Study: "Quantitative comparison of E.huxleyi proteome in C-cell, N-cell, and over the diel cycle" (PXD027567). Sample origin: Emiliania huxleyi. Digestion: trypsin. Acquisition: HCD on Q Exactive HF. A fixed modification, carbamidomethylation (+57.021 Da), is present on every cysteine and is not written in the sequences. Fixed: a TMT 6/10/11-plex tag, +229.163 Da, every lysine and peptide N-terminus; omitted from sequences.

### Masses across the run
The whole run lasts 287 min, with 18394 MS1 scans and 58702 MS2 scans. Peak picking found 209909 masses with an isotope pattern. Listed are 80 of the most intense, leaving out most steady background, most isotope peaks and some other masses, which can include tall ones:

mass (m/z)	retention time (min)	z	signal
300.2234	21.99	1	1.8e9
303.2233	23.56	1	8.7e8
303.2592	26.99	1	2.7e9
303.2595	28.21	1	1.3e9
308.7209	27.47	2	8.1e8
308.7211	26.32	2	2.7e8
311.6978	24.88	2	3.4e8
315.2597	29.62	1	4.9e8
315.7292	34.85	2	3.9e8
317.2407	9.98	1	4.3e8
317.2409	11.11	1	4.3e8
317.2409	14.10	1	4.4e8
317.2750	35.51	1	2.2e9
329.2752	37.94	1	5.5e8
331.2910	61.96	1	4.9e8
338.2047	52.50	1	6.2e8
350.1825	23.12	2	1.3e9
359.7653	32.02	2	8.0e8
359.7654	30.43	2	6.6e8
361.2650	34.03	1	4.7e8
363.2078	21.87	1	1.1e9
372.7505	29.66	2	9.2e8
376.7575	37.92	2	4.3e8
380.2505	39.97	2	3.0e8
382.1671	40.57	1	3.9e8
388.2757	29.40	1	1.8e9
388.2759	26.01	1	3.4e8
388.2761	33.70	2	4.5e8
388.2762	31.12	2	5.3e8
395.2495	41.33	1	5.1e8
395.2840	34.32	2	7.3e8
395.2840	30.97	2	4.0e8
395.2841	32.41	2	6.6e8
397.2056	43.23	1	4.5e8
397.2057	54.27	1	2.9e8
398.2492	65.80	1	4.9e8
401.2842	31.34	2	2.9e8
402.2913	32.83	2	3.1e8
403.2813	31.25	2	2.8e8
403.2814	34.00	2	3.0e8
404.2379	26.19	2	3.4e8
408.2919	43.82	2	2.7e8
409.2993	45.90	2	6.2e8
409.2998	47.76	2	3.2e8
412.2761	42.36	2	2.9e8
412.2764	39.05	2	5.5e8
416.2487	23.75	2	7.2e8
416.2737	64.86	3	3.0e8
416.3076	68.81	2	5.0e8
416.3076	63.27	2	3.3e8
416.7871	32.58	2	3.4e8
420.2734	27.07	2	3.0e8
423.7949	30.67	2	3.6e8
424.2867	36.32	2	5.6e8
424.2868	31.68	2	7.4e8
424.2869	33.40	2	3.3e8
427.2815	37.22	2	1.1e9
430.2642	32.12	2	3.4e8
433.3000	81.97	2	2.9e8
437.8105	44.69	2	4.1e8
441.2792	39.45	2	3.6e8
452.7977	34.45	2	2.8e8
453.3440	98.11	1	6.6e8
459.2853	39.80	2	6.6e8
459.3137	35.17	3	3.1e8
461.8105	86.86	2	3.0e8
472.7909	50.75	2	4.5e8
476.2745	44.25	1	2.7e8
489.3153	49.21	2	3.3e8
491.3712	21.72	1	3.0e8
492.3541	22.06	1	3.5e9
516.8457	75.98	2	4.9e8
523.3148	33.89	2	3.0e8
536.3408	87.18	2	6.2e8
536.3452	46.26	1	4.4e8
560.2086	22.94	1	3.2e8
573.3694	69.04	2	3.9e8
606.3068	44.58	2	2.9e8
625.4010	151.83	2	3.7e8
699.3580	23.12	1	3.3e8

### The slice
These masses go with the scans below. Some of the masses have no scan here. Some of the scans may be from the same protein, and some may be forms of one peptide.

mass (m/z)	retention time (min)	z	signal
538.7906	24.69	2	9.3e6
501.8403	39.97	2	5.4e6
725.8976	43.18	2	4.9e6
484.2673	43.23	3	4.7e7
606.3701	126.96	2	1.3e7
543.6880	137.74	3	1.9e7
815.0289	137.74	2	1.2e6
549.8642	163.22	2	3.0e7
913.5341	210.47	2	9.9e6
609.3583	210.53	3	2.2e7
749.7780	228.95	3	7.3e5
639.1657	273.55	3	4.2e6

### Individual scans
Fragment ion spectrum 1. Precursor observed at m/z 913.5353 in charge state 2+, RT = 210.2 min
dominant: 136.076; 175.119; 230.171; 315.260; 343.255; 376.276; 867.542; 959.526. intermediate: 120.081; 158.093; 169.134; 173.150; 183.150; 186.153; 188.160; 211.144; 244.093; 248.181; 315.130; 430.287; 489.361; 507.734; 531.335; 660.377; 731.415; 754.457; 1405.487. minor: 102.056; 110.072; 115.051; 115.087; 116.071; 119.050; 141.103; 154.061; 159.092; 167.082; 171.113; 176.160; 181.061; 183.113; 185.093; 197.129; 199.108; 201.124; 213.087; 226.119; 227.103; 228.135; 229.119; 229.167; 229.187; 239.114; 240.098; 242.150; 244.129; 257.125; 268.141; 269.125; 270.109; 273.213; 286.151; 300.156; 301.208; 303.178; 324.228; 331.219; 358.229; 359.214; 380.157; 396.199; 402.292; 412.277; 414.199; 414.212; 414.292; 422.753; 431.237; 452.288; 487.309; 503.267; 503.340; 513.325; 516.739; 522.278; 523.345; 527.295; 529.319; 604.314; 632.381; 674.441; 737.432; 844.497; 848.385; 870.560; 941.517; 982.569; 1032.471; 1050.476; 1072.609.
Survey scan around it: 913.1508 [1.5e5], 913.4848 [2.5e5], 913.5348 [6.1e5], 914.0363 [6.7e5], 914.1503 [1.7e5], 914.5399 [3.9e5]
Top hit: LSTEALDIPLLQQR
Certainty: very strong
From: F-ATPase gamma subunit (ATPase, R1DKU4)
Marked peaks:
  102.056 Imm-E
  158.093 y1-NH3
  175.119 y1
  230.171 whole tag
  286.151 y2-NH3
  300.156 ALD internal
  303.178 y2
  315.260 a1
  324.228 IPL internal
  343.255 b1
  402.292 a2
  412.277 b2-H2O
  414.212 y3-NH3
  430.287 b2
  431.237 y3
  452.288 PLLQ internal
  503.340 a3
  513.325 b3-H2O
  527.295 y4-NH3
  531.335 b3
  632.381 a4
  660.377 b4
  731.415 b5
  737.432 y6-NH3
  754.457 y6
  844.497 b6
  867.542 y7
  941.517 b7-H2O
  959.526 b7
  982.569 y8
  1072.609 b8

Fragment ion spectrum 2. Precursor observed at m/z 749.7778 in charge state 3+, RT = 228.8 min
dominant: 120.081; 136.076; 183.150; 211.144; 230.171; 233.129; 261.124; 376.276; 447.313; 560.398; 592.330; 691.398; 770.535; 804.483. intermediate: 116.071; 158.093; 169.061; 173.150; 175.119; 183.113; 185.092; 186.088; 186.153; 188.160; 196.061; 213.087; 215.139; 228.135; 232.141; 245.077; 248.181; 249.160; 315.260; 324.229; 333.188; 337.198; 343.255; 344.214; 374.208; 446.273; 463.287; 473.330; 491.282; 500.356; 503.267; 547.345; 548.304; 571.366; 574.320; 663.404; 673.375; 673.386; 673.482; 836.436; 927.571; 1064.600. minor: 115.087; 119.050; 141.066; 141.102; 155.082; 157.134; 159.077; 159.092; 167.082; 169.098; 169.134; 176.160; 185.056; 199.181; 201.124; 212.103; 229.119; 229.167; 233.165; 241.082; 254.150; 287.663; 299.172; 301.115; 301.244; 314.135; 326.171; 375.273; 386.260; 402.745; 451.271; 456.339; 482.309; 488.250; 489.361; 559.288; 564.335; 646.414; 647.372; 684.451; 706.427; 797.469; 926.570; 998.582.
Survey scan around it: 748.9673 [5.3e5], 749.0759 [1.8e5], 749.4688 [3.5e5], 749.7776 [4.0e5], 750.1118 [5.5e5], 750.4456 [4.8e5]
Top hit: NFTVLPYINADPILAK
Certainty: very strong
From: Thiazole synthase (thiG, Q4G387)
Marked peaks:
  120.081 Imm-F
  136.076 Imm-Y
  158.093 NA-CO internal
  183.113 TV-H2O internal
  183.150 LP-CO internal
  185.092 DP-CO internal
  186.088 NA internal
  201.124 TV internal
  211.144 LP internal
  213.087 DP internal
  228.135 IN internal
  230.171 whole tag
  233.129 PY-CO internal
  261.124 PY internal
  299.172 INA internal
  301.115 NAD internal
  324.229 PIL internal
  326.171 DPI internal
  344.214 b1
  374.208 LPY internal
  376.276 y1
  447.313 y2
  463.287 a2
  488.250 PYIN internal
  491.282 b2
  559.288 PYINA internal
  560.398 y3
  564.335 a3
  574.320 b3-H2O
  592.330 b3
  663.404 a4
  673.386 b4-H2O
  673.482 y4
  691.398 b4
  770.535 y5
  804.483 b5
  1064.600 b7

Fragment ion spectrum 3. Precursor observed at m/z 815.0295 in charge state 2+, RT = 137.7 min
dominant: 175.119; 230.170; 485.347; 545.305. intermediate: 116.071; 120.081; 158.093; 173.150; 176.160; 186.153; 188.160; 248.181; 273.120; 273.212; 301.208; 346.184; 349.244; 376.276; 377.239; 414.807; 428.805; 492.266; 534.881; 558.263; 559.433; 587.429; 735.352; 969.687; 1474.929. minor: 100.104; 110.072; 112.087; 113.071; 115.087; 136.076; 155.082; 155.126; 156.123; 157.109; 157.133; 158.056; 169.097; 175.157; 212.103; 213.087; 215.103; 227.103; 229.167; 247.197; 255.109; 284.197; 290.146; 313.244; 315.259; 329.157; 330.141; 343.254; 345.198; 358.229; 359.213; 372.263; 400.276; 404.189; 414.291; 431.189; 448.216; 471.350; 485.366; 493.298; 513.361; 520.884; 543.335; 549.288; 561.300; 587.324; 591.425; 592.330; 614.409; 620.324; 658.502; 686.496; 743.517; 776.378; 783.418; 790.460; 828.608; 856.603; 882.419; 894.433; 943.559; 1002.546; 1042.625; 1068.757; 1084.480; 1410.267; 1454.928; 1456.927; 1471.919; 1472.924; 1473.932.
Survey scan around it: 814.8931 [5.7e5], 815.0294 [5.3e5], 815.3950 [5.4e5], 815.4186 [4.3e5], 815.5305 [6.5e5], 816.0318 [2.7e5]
Top hit: KVGLLVITGDR
Certainty: very strong
From: F-ATPase gamma subunit (ATPase, R1DKU4)
Marked peaks:
  112.087 Imm-R-NH3
  157.109 y1-H2O
  158.093 y1-NH3
  175.119 y1
  230.170 whole tag
  273.120 y2-NH3
  284.197 GLL internal
  290.146 y2
  329.157 y3-H2O
  330.141 y3-NH3
  431.189 y4-NH3
  448.216 y4
  485.347 b5++
  534.881 b6++
  559.433 a1
  561.300 y5
  587.429 b1
  591.425 b7++
  658.502 a2
  686.496 b2
  743.517 b3
  828.608 a4
  856.603 b4
  943.559 y9
  969.687 b5
  1042.625 y10
  1068.757 b6
  1454.928 b10

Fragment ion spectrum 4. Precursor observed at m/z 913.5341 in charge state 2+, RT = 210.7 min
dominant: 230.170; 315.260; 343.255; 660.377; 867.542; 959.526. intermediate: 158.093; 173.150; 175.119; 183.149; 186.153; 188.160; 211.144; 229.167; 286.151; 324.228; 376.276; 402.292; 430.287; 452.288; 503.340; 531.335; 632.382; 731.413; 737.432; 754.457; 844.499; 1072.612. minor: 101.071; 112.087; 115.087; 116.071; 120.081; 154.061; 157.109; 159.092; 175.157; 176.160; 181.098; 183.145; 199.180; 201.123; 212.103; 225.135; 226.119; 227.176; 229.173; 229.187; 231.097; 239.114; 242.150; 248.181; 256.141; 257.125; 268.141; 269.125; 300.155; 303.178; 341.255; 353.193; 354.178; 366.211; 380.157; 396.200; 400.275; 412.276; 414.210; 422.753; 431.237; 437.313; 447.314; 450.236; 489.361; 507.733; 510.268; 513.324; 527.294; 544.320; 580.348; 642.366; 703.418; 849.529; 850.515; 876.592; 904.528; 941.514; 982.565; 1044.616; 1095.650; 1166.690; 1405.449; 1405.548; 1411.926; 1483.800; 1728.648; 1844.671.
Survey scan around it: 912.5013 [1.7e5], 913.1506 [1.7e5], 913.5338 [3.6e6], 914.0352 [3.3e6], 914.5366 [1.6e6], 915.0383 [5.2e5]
Same precursor as scan 1. Shared peaks include that scan's b7, b8, y1, y2, y3, y6, y7 and y8.
Top hit: LSTEALDIPLLQQR
Certainty: very strong
From: F-ATPase gamma subunit (ATPase, R1DKU4)
Marked peaks:
  101.071 Imm-Q
  112.087 Imm-R-NH3
  157.109 y1-H2O
  158.093 y1-NH3
  175.119 y1
  183.149 IP-CO internal
  199.180 LL-CO internal
  211.144 IP internal
  227.176 LL internal
  230.170 whole tag
  231.097 TE internal
  242.150 LQ internal
  257.125 QQ internal
  286.151 y2-NH3
  300.155 ALD internal
  303.178 y2
  315.260 a1
  324.228 IPL internal
  343.255 b1
  402.292 a2
  412.276 b2-H2O
  414.210 y3-NH3
  430.287 b2
  431.237 y3
  437.313 IPLL internal
  452.288 PLLQ internal
  503.340 a3
  513.324 b3-H2O
  527.294 y4-NH3
  531.335 b3
  544.320 y4
  580.348 PLLQQ internal
  632.382 a4
  642.366 b4-H2O
  660.377 b4
  703.418 a5
  731.413 b5
  737.432 y6-NH3
  754.457 y6
  844.499 b6
  850.515 y7-NH3
  867.542 y7
  904.528 precursor-H2O++
  941.514 b7-H2O
  959.526 b7
  982.565 y8
  1044.616 a8
  1072.612 b8
  1095.650 y9
  1166.690 y10
  1483.800 y13

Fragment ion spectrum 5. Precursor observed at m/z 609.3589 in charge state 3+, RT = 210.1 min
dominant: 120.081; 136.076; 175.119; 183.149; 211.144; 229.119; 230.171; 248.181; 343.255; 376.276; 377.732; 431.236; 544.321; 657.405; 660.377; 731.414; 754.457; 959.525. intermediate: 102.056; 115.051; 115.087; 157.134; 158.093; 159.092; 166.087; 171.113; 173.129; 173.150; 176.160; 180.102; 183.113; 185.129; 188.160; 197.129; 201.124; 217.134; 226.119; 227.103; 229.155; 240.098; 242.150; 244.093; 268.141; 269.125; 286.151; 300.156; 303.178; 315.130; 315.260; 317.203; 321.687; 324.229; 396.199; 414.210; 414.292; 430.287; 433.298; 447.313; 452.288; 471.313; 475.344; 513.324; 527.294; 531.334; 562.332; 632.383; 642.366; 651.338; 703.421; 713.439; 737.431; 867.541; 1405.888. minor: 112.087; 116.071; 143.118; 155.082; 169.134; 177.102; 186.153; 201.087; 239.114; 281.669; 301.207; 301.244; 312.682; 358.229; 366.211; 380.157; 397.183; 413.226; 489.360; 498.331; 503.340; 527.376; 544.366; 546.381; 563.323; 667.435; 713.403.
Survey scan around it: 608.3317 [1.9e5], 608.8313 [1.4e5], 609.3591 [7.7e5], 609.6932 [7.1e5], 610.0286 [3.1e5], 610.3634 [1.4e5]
The same neutral mass as scan 1, at another charge and at about the same time. Recurring here: that scan's b4, b5, b7, y1, y2, y3, y6 and y7.
Top hit: LSTEALDIPLLQQR
Certainty: very strong
From: F-ATPase gamma subunit (ATPase, R1DKU4)
Marked peaks:
  102.056 Imm-E
  112.087 Imm-R-NH3
  157.134 AL-CO internal
  158.093 y1-NH3
  175.119 y1
  183.149 IP-CO internal
  185.129 AL internal
  201.087 EA internal
  201.124 LD-CO internal
  211.144 IP internal
  229.119 LD internal
  230.171 whole tag
  242.150 LQ internal
  286.151 y2-NH3
  300.156 ALD internal
  303.178 y2
  315.260 a1
  324.229 IPL internal
  343.255 b1
  377.732 y6++
  413.226 y3-H2O
  414.210 y3-NH3
  430.287 b2
  431.236 y3
  452.288 PLLQ internal
  503.340 a3
  513.324 b3-H2O
  527.294 y4-NH3
  531.334 b3
  544.321 y4
  632.383 a4
  642.366 b4-H2O
  657.405 y5
  660.377 b4
  703.421 a5
  713.403 b5-H2O
  731.414 b5
  737.431 y6-NH3
  754.457 y6
  867.541 y7
  959.525 b7

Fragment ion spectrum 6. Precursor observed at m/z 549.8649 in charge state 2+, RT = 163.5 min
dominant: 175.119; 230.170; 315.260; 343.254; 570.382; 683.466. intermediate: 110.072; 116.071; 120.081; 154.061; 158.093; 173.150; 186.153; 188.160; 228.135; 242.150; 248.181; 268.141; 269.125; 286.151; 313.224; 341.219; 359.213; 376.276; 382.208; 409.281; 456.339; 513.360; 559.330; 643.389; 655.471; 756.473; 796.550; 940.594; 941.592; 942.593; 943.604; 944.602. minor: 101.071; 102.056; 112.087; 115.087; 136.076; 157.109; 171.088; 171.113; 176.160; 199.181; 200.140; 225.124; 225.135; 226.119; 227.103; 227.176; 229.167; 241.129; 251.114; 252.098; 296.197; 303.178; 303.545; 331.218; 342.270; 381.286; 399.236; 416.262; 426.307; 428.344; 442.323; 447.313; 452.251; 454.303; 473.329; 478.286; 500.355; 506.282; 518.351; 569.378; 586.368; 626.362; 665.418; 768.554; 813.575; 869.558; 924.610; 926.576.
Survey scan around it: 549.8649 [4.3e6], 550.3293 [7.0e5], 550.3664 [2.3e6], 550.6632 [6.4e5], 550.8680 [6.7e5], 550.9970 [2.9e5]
Top hit: ILGGLLQR
Certainty: very strong
From: F-ATPase gamma subunit (ATPase, R1DKU4)
Marked peaks:
  101.071 Imm-Q
  112.087 Imm-R-NH3
  157.109 y1-H2O
  158.093 y1-NH3
  175.119 y1
  228.135 LGG internal
  230.170 whole tag
  286.151 y2-NH3
  303.178 y2
  315.260 a1
  341.219 LGGL internal
  343.254 b1
  399.236 y3-NH3
  416.262 y3
  428.344 a2
  456.339 b2
  513.360 b3
  570.382 b4
  586.368 y5
  626.362 y6-NH3
  643.389 y6
  655.471 a5
  683.466 b5
  756.473 y7
  768.554 a6
  796.550 b6
  924.610 b7

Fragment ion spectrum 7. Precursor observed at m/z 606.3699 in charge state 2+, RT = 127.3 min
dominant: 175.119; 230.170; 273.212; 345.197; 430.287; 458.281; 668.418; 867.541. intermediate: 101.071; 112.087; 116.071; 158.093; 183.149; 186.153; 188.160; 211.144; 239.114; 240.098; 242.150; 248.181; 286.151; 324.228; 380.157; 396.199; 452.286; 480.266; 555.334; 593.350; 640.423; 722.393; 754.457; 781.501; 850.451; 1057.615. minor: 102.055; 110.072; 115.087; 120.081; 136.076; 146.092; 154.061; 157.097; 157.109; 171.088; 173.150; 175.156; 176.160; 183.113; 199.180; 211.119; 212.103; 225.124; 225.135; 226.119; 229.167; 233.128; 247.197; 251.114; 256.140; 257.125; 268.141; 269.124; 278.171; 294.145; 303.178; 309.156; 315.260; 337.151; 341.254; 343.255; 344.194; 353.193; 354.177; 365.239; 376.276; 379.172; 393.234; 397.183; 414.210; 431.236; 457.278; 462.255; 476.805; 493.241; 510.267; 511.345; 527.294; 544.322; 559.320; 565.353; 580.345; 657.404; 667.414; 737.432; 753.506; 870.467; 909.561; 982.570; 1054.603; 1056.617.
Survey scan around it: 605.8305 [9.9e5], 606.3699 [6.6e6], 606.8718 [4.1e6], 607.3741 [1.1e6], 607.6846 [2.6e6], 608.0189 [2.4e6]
Relative to scan 4, this peptide measures about 614.33 Da lighter. The peaks in common include scan 4's y1, y2, y3, y4, y6 and y7. Moved by the same mass: that scan's b7 to 345.197 (b1 here), b8 to 458.281 (b2 here).
Top hit: DIPLLQQR
Certainty: very strong
From: F-ATPase gamma subunit (ATPase, R1DKU4)
Marked peaks:
  101.071 Imm-Q
  112.087 Imm-R-NH3
  157.109 y1-H2O
  158.093 y1-NH3
  175.119 y1
  183.149 IP-CO internal
  211.144 IP internal
  230.170 whole tag
  242.150 LQ internal
  257.125 QQ internal
  286.151 y2-NH3
  303.178 y2
  324.228 IPL internal
  345.197 b1
  414.210 y3-NH3
  430.287 a2
  431.236 y3
  452.286 PLLQ internal
  458.281 b2
  527.294 y4-NH3
  544.322 y4
  555.334 b3
  580.345 PLLQQ internal
  640.423 a4
  657.404 y5
  668.418 b4
  737.432 y6-NH3
  753.506 a5
  754.457 y6
  781.501 b5
  867.541 y7
  909.561 b6

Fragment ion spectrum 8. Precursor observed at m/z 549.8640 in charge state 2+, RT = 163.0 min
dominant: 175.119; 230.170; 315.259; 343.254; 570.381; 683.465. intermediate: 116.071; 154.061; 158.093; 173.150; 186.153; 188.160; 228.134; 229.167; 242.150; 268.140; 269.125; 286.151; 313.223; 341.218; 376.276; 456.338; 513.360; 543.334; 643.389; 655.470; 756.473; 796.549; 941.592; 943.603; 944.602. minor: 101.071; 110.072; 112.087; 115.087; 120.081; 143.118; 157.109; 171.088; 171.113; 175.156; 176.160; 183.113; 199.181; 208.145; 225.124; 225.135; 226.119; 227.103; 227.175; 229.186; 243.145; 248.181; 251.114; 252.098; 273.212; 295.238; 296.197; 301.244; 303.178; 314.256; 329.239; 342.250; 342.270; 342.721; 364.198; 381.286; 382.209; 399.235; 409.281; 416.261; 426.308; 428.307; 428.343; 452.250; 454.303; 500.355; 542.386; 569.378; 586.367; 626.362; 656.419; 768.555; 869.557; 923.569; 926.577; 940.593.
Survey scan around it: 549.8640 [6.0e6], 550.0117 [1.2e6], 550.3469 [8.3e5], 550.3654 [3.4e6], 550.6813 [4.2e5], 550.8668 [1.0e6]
Same precursor as scan 6. Shared peaks include that scan's b5, b6, y1, y2, y3, y5, y6 and y7.
Top hit: ILGGLLQR
Certainty: very strong
From: F-ATPase gamma subunit (ATPase, R1DKU4)
Marked peaks:
  101.071 Imm-Q
  112.087 Imm-R-NH3
  157.109 y1-H2O
  158.093 y1-NH3
  175.119 y1
  228.134 LGG internal
  230.170 whole tag
  286.151 y2-NH3
  303.178 y2
  315.259 a1
  341.218 LGGL internal
  343.254 b1
  399.235 y3-NH3
  416.261 y3
  428.343 a2
  456.338 b2
  513.360 b3
  542.386 a4
  570.381 b4
  586.367 y5
  626.362 y6-NH3
  643.389 y6
  655.470 a5
  683.465 b5
  756.473 y7
  768.555 a6
  796.549 b6

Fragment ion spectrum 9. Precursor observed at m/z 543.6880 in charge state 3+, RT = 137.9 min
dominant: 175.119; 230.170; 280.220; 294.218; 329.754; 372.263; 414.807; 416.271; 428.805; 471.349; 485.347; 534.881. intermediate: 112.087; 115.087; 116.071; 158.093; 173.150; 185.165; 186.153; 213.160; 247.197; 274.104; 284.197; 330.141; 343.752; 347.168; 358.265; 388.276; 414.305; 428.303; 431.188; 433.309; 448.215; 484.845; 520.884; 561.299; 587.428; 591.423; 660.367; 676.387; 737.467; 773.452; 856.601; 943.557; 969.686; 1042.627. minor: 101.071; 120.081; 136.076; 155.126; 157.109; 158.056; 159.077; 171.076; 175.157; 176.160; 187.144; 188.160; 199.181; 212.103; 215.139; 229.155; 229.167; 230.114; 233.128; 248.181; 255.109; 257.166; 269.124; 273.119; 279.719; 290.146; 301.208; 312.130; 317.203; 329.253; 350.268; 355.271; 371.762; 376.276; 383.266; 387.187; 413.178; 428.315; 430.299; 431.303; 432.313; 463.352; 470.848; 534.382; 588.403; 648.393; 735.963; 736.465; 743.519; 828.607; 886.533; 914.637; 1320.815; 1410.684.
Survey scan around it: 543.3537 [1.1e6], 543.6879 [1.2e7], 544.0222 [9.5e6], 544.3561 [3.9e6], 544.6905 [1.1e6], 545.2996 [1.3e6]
Same neutral mass as scan 3, in a different charge state and at about the same time. Recurring here: that scan's b6++, b7++, y1, y2, y4, y5, y9 and y10.
Top hit: KVGLLVITGDR
Certainty: very strong
From: F-ATPase gamma subunit (ATPase, R1DKU4)
Marked peaks:
  112.087 Imm-R-NH3
  157.109 y1-H2O
  158.093 y1-NH3
  159.077 TG internal
  175.119 y1
  185.165 LV-CO internal
  187.144 IT-CO internal
  213.160 LV internal
  215.139 IT internal
  230.170 whole tag
  273.119 y2-NH3
  274.104 TGD internal
  284.197 GLL internal
  290.146 y2
  294.218 b1++
  330.141 y3-NH3
  343.752 b2++
  347.168 y3
  372.263 b3++
  383.266 VGLL internal
  387.187 ITGD internal
  428.805 b4++
  431.188 y4-NH3
  448.215 y4
  485.347 b5++
  534.881 b6++
  561.299 y5
  587.428 b1
  591.423 b7++
  660.367 y6
  743.519 b3
  773.452 y7
  828.607 a4
  856.601 b4
  886.533 y8
  943.557 y9
  969.686 b5
  1042.627 y10

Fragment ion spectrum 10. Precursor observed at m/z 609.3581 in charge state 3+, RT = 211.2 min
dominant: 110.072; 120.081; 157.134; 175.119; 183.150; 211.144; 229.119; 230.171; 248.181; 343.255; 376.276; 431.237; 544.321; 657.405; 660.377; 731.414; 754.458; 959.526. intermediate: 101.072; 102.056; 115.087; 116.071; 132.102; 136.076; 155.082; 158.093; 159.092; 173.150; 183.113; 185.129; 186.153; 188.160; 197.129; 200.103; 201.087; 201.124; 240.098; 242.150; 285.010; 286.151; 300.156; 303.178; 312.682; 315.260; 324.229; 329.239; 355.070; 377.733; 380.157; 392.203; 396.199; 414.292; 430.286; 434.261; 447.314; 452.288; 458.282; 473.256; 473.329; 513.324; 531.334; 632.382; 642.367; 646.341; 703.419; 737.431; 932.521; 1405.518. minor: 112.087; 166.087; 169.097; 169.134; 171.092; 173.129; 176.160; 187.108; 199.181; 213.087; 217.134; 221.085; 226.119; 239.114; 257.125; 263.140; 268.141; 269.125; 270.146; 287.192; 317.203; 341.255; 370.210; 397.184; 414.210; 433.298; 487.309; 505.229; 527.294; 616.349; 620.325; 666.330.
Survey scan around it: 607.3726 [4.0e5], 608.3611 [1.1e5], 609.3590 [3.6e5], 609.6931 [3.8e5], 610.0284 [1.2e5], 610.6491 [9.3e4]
The same neutral mass as scan 4, at another charge and at about the same time. Recurring here: that scan's b4, b5, b7, y1, y2, y3, y4 and y6.
Top hit: LSTEALDIPLLQQR
Certainty: very strong
From: F-ATPase gamma subunit (ATPase, R1DKU4)
Marked peaks:
  101.072 Imm-Q
  102.056 Imm-E
  112.087 Imm-R-NH3
  157.134 AL-CO internal
  158.093 y1-NH3
  175.119 y1
  183.150 IP-CO internal
  185.129 AL internal
  201.087 EA internal
  201.124 LD-CO internal
  211.144 IP internal
  229.119 LD internal
  230.171 whole tag
  242.150 LQ internal
  257.125 QQ internal
  286.151 y2-NH3
  300.156 ALD internal
  303.178 y2
  315.260 a1
  324.229 IPL internal
  343.255 b1
  370.210 LQQ internal
  377.733 y6++
  414.210 y3-NH3
  430.286 b2
  431.237 y3
  452.288 PLLQ internal
  513.324 b3-H2O
  527.294 y4-NH3
  531.334 b3
  544.321 y4
  632.382 a4
  642.367 b4-H2O
  657.405 y5
  660.377 b4
  703.419 a5
  731.414 b5
  737.431 y6-NH3
  754.458 y6
  959.526 b7

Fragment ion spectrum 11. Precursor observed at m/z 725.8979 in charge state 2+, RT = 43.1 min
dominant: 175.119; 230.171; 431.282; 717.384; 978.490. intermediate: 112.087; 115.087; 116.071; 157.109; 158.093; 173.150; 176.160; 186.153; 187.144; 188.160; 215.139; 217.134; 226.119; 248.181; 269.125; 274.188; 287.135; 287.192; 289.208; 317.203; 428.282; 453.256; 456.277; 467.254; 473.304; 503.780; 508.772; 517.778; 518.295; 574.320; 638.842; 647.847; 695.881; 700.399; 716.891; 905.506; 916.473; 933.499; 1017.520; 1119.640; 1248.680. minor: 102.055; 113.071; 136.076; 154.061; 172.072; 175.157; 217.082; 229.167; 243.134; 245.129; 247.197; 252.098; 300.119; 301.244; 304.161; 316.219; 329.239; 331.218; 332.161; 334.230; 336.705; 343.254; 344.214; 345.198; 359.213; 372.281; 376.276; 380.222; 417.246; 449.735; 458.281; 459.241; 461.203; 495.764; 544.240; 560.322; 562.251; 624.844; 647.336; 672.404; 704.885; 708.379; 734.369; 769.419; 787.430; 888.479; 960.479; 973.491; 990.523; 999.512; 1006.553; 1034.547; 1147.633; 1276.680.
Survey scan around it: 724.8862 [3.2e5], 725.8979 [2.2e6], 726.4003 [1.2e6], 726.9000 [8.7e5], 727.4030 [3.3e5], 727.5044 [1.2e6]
Top hit: SRPFSETLER
Certainty: very strong
From: F-ATPase gamma subunit (ATPase, R1DKU4)
Marked peaks:
  102.055 Imm-E
  112.087 Imm-R-NH3
  157.109 y1-H2O
  158.093 y1-NH3
  175.119 y1
  187.144 TL-CO internal
  215.139 TL internal
  217.082 SE internal
  217.134 PF-CO internal
  230.171 whole tag
  243.134 LE internal
  245.129 PF internal
  287.135 y2-NH3
  289.208 a1
  304.161 y2
  317.203 b1
  332.161 PFS internal
  417.246 y3
  456.277 b2-NH3
  461.203 PFSE internal
  467.254 b6++
  473.304 b2
  508.772 b7-H2O++
  517.778 b7++
  518.295 y4
  562.251 PFSET internal
  574.320 b8++
  638.842 b9++
  647.336 y5
  700.399 b4-NH3
  716.891 precursor-H2O++
  717.384 precursor-NH3++
  734.369 y6
  787.430 b5-NH3
  905.506 a6
  916.473 b6-NH3
  933.499 b6
  960.479 y8-H2O
  978.490 y8
  1006.553 a7
  1017.520 b7-NH3
  1034.547 b7
  1119.640 a8
  1147.633 b8
  1248.680 a9
  1276.680 b9

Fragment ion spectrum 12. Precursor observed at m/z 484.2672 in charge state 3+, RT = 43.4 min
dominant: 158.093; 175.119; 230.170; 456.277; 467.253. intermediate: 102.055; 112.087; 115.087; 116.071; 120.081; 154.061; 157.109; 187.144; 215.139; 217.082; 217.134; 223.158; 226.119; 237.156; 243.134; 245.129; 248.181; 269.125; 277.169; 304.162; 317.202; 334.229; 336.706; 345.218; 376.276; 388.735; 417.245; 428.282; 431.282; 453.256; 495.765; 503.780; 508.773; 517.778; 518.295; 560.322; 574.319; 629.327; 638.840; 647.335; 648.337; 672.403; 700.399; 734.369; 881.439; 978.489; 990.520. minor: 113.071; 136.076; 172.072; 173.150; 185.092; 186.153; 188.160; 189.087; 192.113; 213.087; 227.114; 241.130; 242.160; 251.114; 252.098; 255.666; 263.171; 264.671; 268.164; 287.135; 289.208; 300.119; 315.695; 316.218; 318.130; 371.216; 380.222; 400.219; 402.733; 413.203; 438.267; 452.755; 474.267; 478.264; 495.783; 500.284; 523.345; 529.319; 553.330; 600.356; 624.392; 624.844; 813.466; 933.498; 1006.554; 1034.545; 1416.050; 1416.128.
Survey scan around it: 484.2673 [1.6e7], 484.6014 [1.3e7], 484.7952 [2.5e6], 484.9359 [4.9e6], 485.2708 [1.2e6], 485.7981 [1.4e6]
Same neutral mass as scan 11, in a different charge state and at about the same time. Shared peaks include scan 11's b9++, y1, y2, y3, y4, y5, y6 and y8.
Top hit: SRPFSETLER
Certainty: very strong
From: F-ATPase gamma subunit (ATPase, R1DKU4)
Marked peaks:
  102.055 Imm-E
  112.087 Imm-R-NH3
  120.081 Imm-F
  157.109 y1-H2O
  158.093 y1-NH3
  175.119 y1
  187.144 TL-CO internal
  189.087 SE-CO internal
  215.139 TL internal
  217.082 SE internal
  217.134 PF-CO internal
  230.170 whole tag
  237.156 b2++
  243.134 LE internal
  245.129 PF internal
  277.169 b3-NH3++
  287.135 y2-NH3
  289.208 a1
  300.119 SET-H2O internal
  304.162 y2
  317.202 b1
  318.130 SET internal
  400.219 y3-NH3
  402.733 b5++
  417.245 y3
  456.277 b2-NH3
  467.253 b6++
  478.264 precursor-H2O+++
  500.284 y4-H2O
  508.773 b7-H2O++
  517.778 b7++
  518.295 y4
  553.330 b3-NH3
  574.319 b8++
  629.327 y5-H2O
  638.840 b9++
  647.335 y5
  700.399 b4-NH3
  734.369 y6
  881.439 y7
  933.498 b6
  978.489 y8
  1006.554 a7
  1034.545 b7

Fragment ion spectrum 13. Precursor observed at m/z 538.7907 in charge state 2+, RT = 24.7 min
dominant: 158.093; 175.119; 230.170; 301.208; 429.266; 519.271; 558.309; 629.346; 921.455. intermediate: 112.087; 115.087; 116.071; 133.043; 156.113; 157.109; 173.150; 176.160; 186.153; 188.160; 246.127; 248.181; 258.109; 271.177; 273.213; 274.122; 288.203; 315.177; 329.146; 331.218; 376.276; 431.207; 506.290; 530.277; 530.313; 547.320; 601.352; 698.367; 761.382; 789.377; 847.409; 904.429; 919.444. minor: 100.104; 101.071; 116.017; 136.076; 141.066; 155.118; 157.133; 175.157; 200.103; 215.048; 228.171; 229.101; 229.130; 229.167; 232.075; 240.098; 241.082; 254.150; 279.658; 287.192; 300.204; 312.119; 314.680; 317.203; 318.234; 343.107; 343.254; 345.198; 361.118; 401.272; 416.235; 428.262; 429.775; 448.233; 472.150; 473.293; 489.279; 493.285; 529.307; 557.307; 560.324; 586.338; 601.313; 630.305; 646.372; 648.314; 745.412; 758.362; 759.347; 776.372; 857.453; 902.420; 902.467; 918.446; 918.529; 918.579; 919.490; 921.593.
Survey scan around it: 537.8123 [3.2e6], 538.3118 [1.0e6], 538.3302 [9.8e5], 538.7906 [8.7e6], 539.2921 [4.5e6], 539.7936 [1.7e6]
Top hit: AQEACLR
Certainty: very strong
From: F-ATPase gamma subunit (ATPase, R1DKU4)
Marked peaks:
  101.071 Imm-Q
  112.087 Imm-R-NH3
  133.043 Imm-C(cam)
  157.109 y1-H2O
  158.093 y1-NH3
  175.119 y1
  230.170 whole tag
  232.075 AC internal
  240.098 QE-H2O internal
  246.127 CL-CO internal
  258.109 QE internal
  271.177 y2-NH3
  273.213 a1
  274.122 CL internal
  288.203 y2
  301.208 b1
  329.146 QEA internal
  343.107 EAC-H2O internal
  361.118 EAC internal
  401.272 a2
  429.266 b2
  431.207 y3-NH3
  448.233 y3
  519.271 y4
  530.277 precursor-NH3++
  530.313 a3
  558.309 b3
  601.352 a4
  629.346 b4
  630.305 y5-H2O
  648.314 y5
  758.362 y6-H2O
  759.347 y6-NH3
  761.382 a5
  776.372 y6
  789.377 b5
  902.467 b6

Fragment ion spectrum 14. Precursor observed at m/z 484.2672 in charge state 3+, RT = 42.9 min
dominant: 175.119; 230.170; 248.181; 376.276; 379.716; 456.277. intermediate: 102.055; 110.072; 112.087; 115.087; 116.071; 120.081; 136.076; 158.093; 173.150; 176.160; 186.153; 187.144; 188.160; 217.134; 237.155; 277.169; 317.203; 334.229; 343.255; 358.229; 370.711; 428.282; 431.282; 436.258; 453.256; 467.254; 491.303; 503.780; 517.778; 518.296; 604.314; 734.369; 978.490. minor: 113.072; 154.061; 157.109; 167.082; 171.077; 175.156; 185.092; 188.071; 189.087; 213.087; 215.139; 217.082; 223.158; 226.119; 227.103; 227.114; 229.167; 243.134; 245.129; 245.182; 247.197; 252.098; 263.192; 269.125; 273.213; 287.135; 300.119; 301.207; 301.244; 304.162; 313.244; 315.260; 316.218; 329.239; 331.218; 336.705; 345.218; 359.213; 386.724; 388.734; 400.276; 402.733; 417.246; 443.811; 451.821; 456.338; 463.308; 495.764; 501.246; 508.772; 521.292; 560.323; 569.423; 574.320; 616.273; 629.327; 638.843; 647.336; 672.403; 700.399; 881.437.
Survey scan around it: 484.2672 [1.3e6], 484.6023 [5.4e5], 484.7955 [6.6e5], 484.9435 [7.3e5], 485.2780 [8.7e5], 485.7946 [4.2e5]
The same precursor as scan 12. The peaks in common include scan 12's y1, y2, y3, y4, y5, y6, y7 and y8.
Top hit: SRPFSETLER
Certainty: very strong
From: F-ATPase gamma subunit (ATPase, R1DKU4)
Marked peaks:
  102.055 Imm-E
  112.087 Imm-R-NH3
  120.081 Imm-F
  157.109 y1-H2O
  158.093 y1-NH3
  175.119 y1
  230.170 whole tag
  237.155 b2++
  277.169 b3-NH3++
  287.135 y2-NH3
  304.162 y2
  317.203 b1
  359.213 b4++
  402.733 b5++
  417.246 y3
  456.277 b2-NH3
  467.254 b6++
  508.772 b7-H2O++
  517.778 b7++
  518.296 y4
  574.320 b8++
  629.327 y5-H2O
  638.843 b9++
  647.336 y5
  700.399 b4-NH3
  734.369 y6
  881.437 y7
  978.490 y8

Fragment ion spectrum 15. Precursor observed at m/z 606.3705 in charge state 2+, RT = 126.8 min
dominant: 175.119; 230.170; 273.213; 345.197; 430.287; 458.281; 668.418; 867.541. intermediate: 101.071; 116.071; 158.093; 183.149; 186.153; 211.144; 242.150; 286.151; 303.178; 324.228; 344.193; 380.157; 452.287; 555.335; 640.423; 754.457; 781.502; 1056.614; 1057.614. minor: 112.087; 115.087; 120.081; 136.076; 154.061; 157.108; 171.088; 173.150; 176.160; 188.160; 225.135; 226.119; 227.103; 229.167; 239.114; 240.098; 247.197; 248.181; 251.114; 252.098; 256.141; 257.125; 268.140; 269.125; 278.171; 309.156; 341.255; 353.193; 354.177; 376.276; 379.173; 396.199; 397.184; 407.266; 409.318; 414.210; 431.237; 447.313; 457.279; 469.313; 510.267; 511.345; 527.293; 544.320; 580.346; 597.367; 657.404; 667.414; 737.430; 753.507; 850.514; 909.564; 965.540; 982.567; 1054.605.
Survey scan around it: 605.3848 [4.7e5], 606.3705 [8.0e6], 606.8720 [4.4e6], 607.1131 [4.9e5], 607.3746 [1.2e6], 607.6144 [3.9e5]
The same precursor as scan 7. The peaks in common include scan 7's b6, y1, y2, y3, y4, y5, y6 and y7.
Top hit: DIPLLQQR
Certainty: very strong
From: F-ATPase gamma subunit (ATPase, R1DKU4)
Marked peaks:
  101.071 Imm-Q
  112.087 Imm-R-NH3
  157.108 y1-H2O
  158.093 y1-NH3
  175.119 y1
  183.149 IP-CO internal
  211.144 IP internal
  230.170 whole tag
  242.150 LQ internal
  257.125 QQ internal
  286.151 y2-NH3
  303.178 y2
  324.228 IPL internal
  345.197 b1
  414.210 y3-NH3
  430.287 a2
  431.237 y3
  452.287 PLLQ internal
  458.281 b2
  527.293 y4-NH3
  544.320 y4
  555.335 b3
  580.346 PLLQQ internal
  597.367 precursor-H2O++
  640.423 a4
  657.404 y5
  668.418 b4
  737.430 y6-NH3
  753.507 a5
  754.457 y6
  781.502 b5
  850.514 y7-NH3
  867.541 y7
  909.564 b6

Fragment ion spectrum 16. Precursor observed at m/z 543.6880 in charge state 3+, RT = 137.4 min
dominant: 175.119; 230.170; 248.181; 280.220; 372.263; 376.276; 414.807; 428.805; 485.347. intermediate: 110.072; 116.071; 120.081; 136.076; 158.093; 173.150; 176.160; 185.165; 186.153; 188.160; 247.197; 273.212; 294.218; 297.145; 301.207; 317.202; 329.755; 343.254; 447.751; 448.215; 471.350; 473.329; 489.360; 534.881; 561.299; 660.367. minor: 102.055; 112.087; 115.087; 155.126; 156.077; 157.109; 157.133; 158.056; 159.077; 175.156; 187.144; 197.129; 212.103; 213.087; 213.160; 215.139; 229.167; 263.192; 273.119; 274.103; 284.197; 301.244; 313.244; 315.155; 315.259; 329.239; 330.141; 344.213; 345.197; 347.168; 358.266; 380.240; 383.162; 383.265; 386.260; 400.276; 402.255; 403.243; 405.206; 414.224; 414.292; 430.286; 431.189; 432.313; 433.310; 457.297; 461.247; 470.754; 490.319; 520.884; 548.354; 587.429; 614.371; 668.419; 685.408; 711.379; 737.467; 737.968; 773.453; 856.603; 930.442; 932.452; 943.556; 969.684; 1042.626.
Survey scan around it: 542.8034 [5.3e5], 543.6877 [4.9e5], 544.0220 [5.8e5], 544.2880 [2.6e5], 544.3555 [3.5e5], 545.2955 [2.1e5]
Same precursor as scan 9. Recurring here: that scan's y1, y3, y4, y5, y6, y7, y9 and y10.
Top hit: KVGLLVITGDR
Certainty: very strong
From: F-ATPase gamma subunit (ATPase, R1DKU4)
Marked peaks:
  112.087 Imm-R-NH3
  157.109 y1-H2O
  158.093 y1-NH3
  175.119 y1
  230.170 whole tag
  273.119 y2-NH3
  274.103 TGD internal
  284.197 GLL internal
  294.218 b1++
  330.141 y3-NH3
  347.168 y3
  372.263 b3++
  383.265 VGLL internal
  428.805 b4++
  431.189 y4-NH3
  448.215 y4
  485.347 b5++
  534.881 b6++
  561.299 y5
  587.429 b1
  660.367 y6
  773.453 y7
  856.603 b4
  943.556 y9
  969.684 b5
  1042.626 y10

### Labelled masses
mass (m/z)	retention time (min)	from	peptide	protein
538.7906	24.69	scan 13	AQEACLR	ATPase
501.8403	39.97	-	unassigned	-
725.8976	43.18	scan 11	SRPFSETLER	ATPase
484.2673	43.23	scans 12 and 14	SRPFSETLER	ATPase
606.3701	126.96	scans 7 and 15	DIPLLQQR	ATPase
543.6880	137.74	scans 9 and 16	KVGLLVITGDR	ATPase
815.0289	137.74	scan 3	KVGLLVITGDR	ATPase
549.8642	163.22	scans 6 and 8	ILGGLLQR	ATPase
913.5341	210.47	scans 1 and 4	LSTEALDIPLLQQR	ATPase
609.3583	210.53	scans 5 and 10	LSTEALDIPLLQQR	ATPase
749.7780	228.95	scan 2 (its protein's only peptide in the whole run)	NFTVLPYINADPILAK	thiG (rests on one peptide)
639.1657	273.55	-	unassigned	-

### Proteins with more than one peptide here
- Scans 1, 3, 4, 5, 6, 7, 8, 9, 10, 11, 12, 13, 14, 15 and 16: 6 peptides of F-ATPase gamma subunit (ATPase, R1DKU4). These scans cover residues 72-110 and 114-124 of its 359 residues.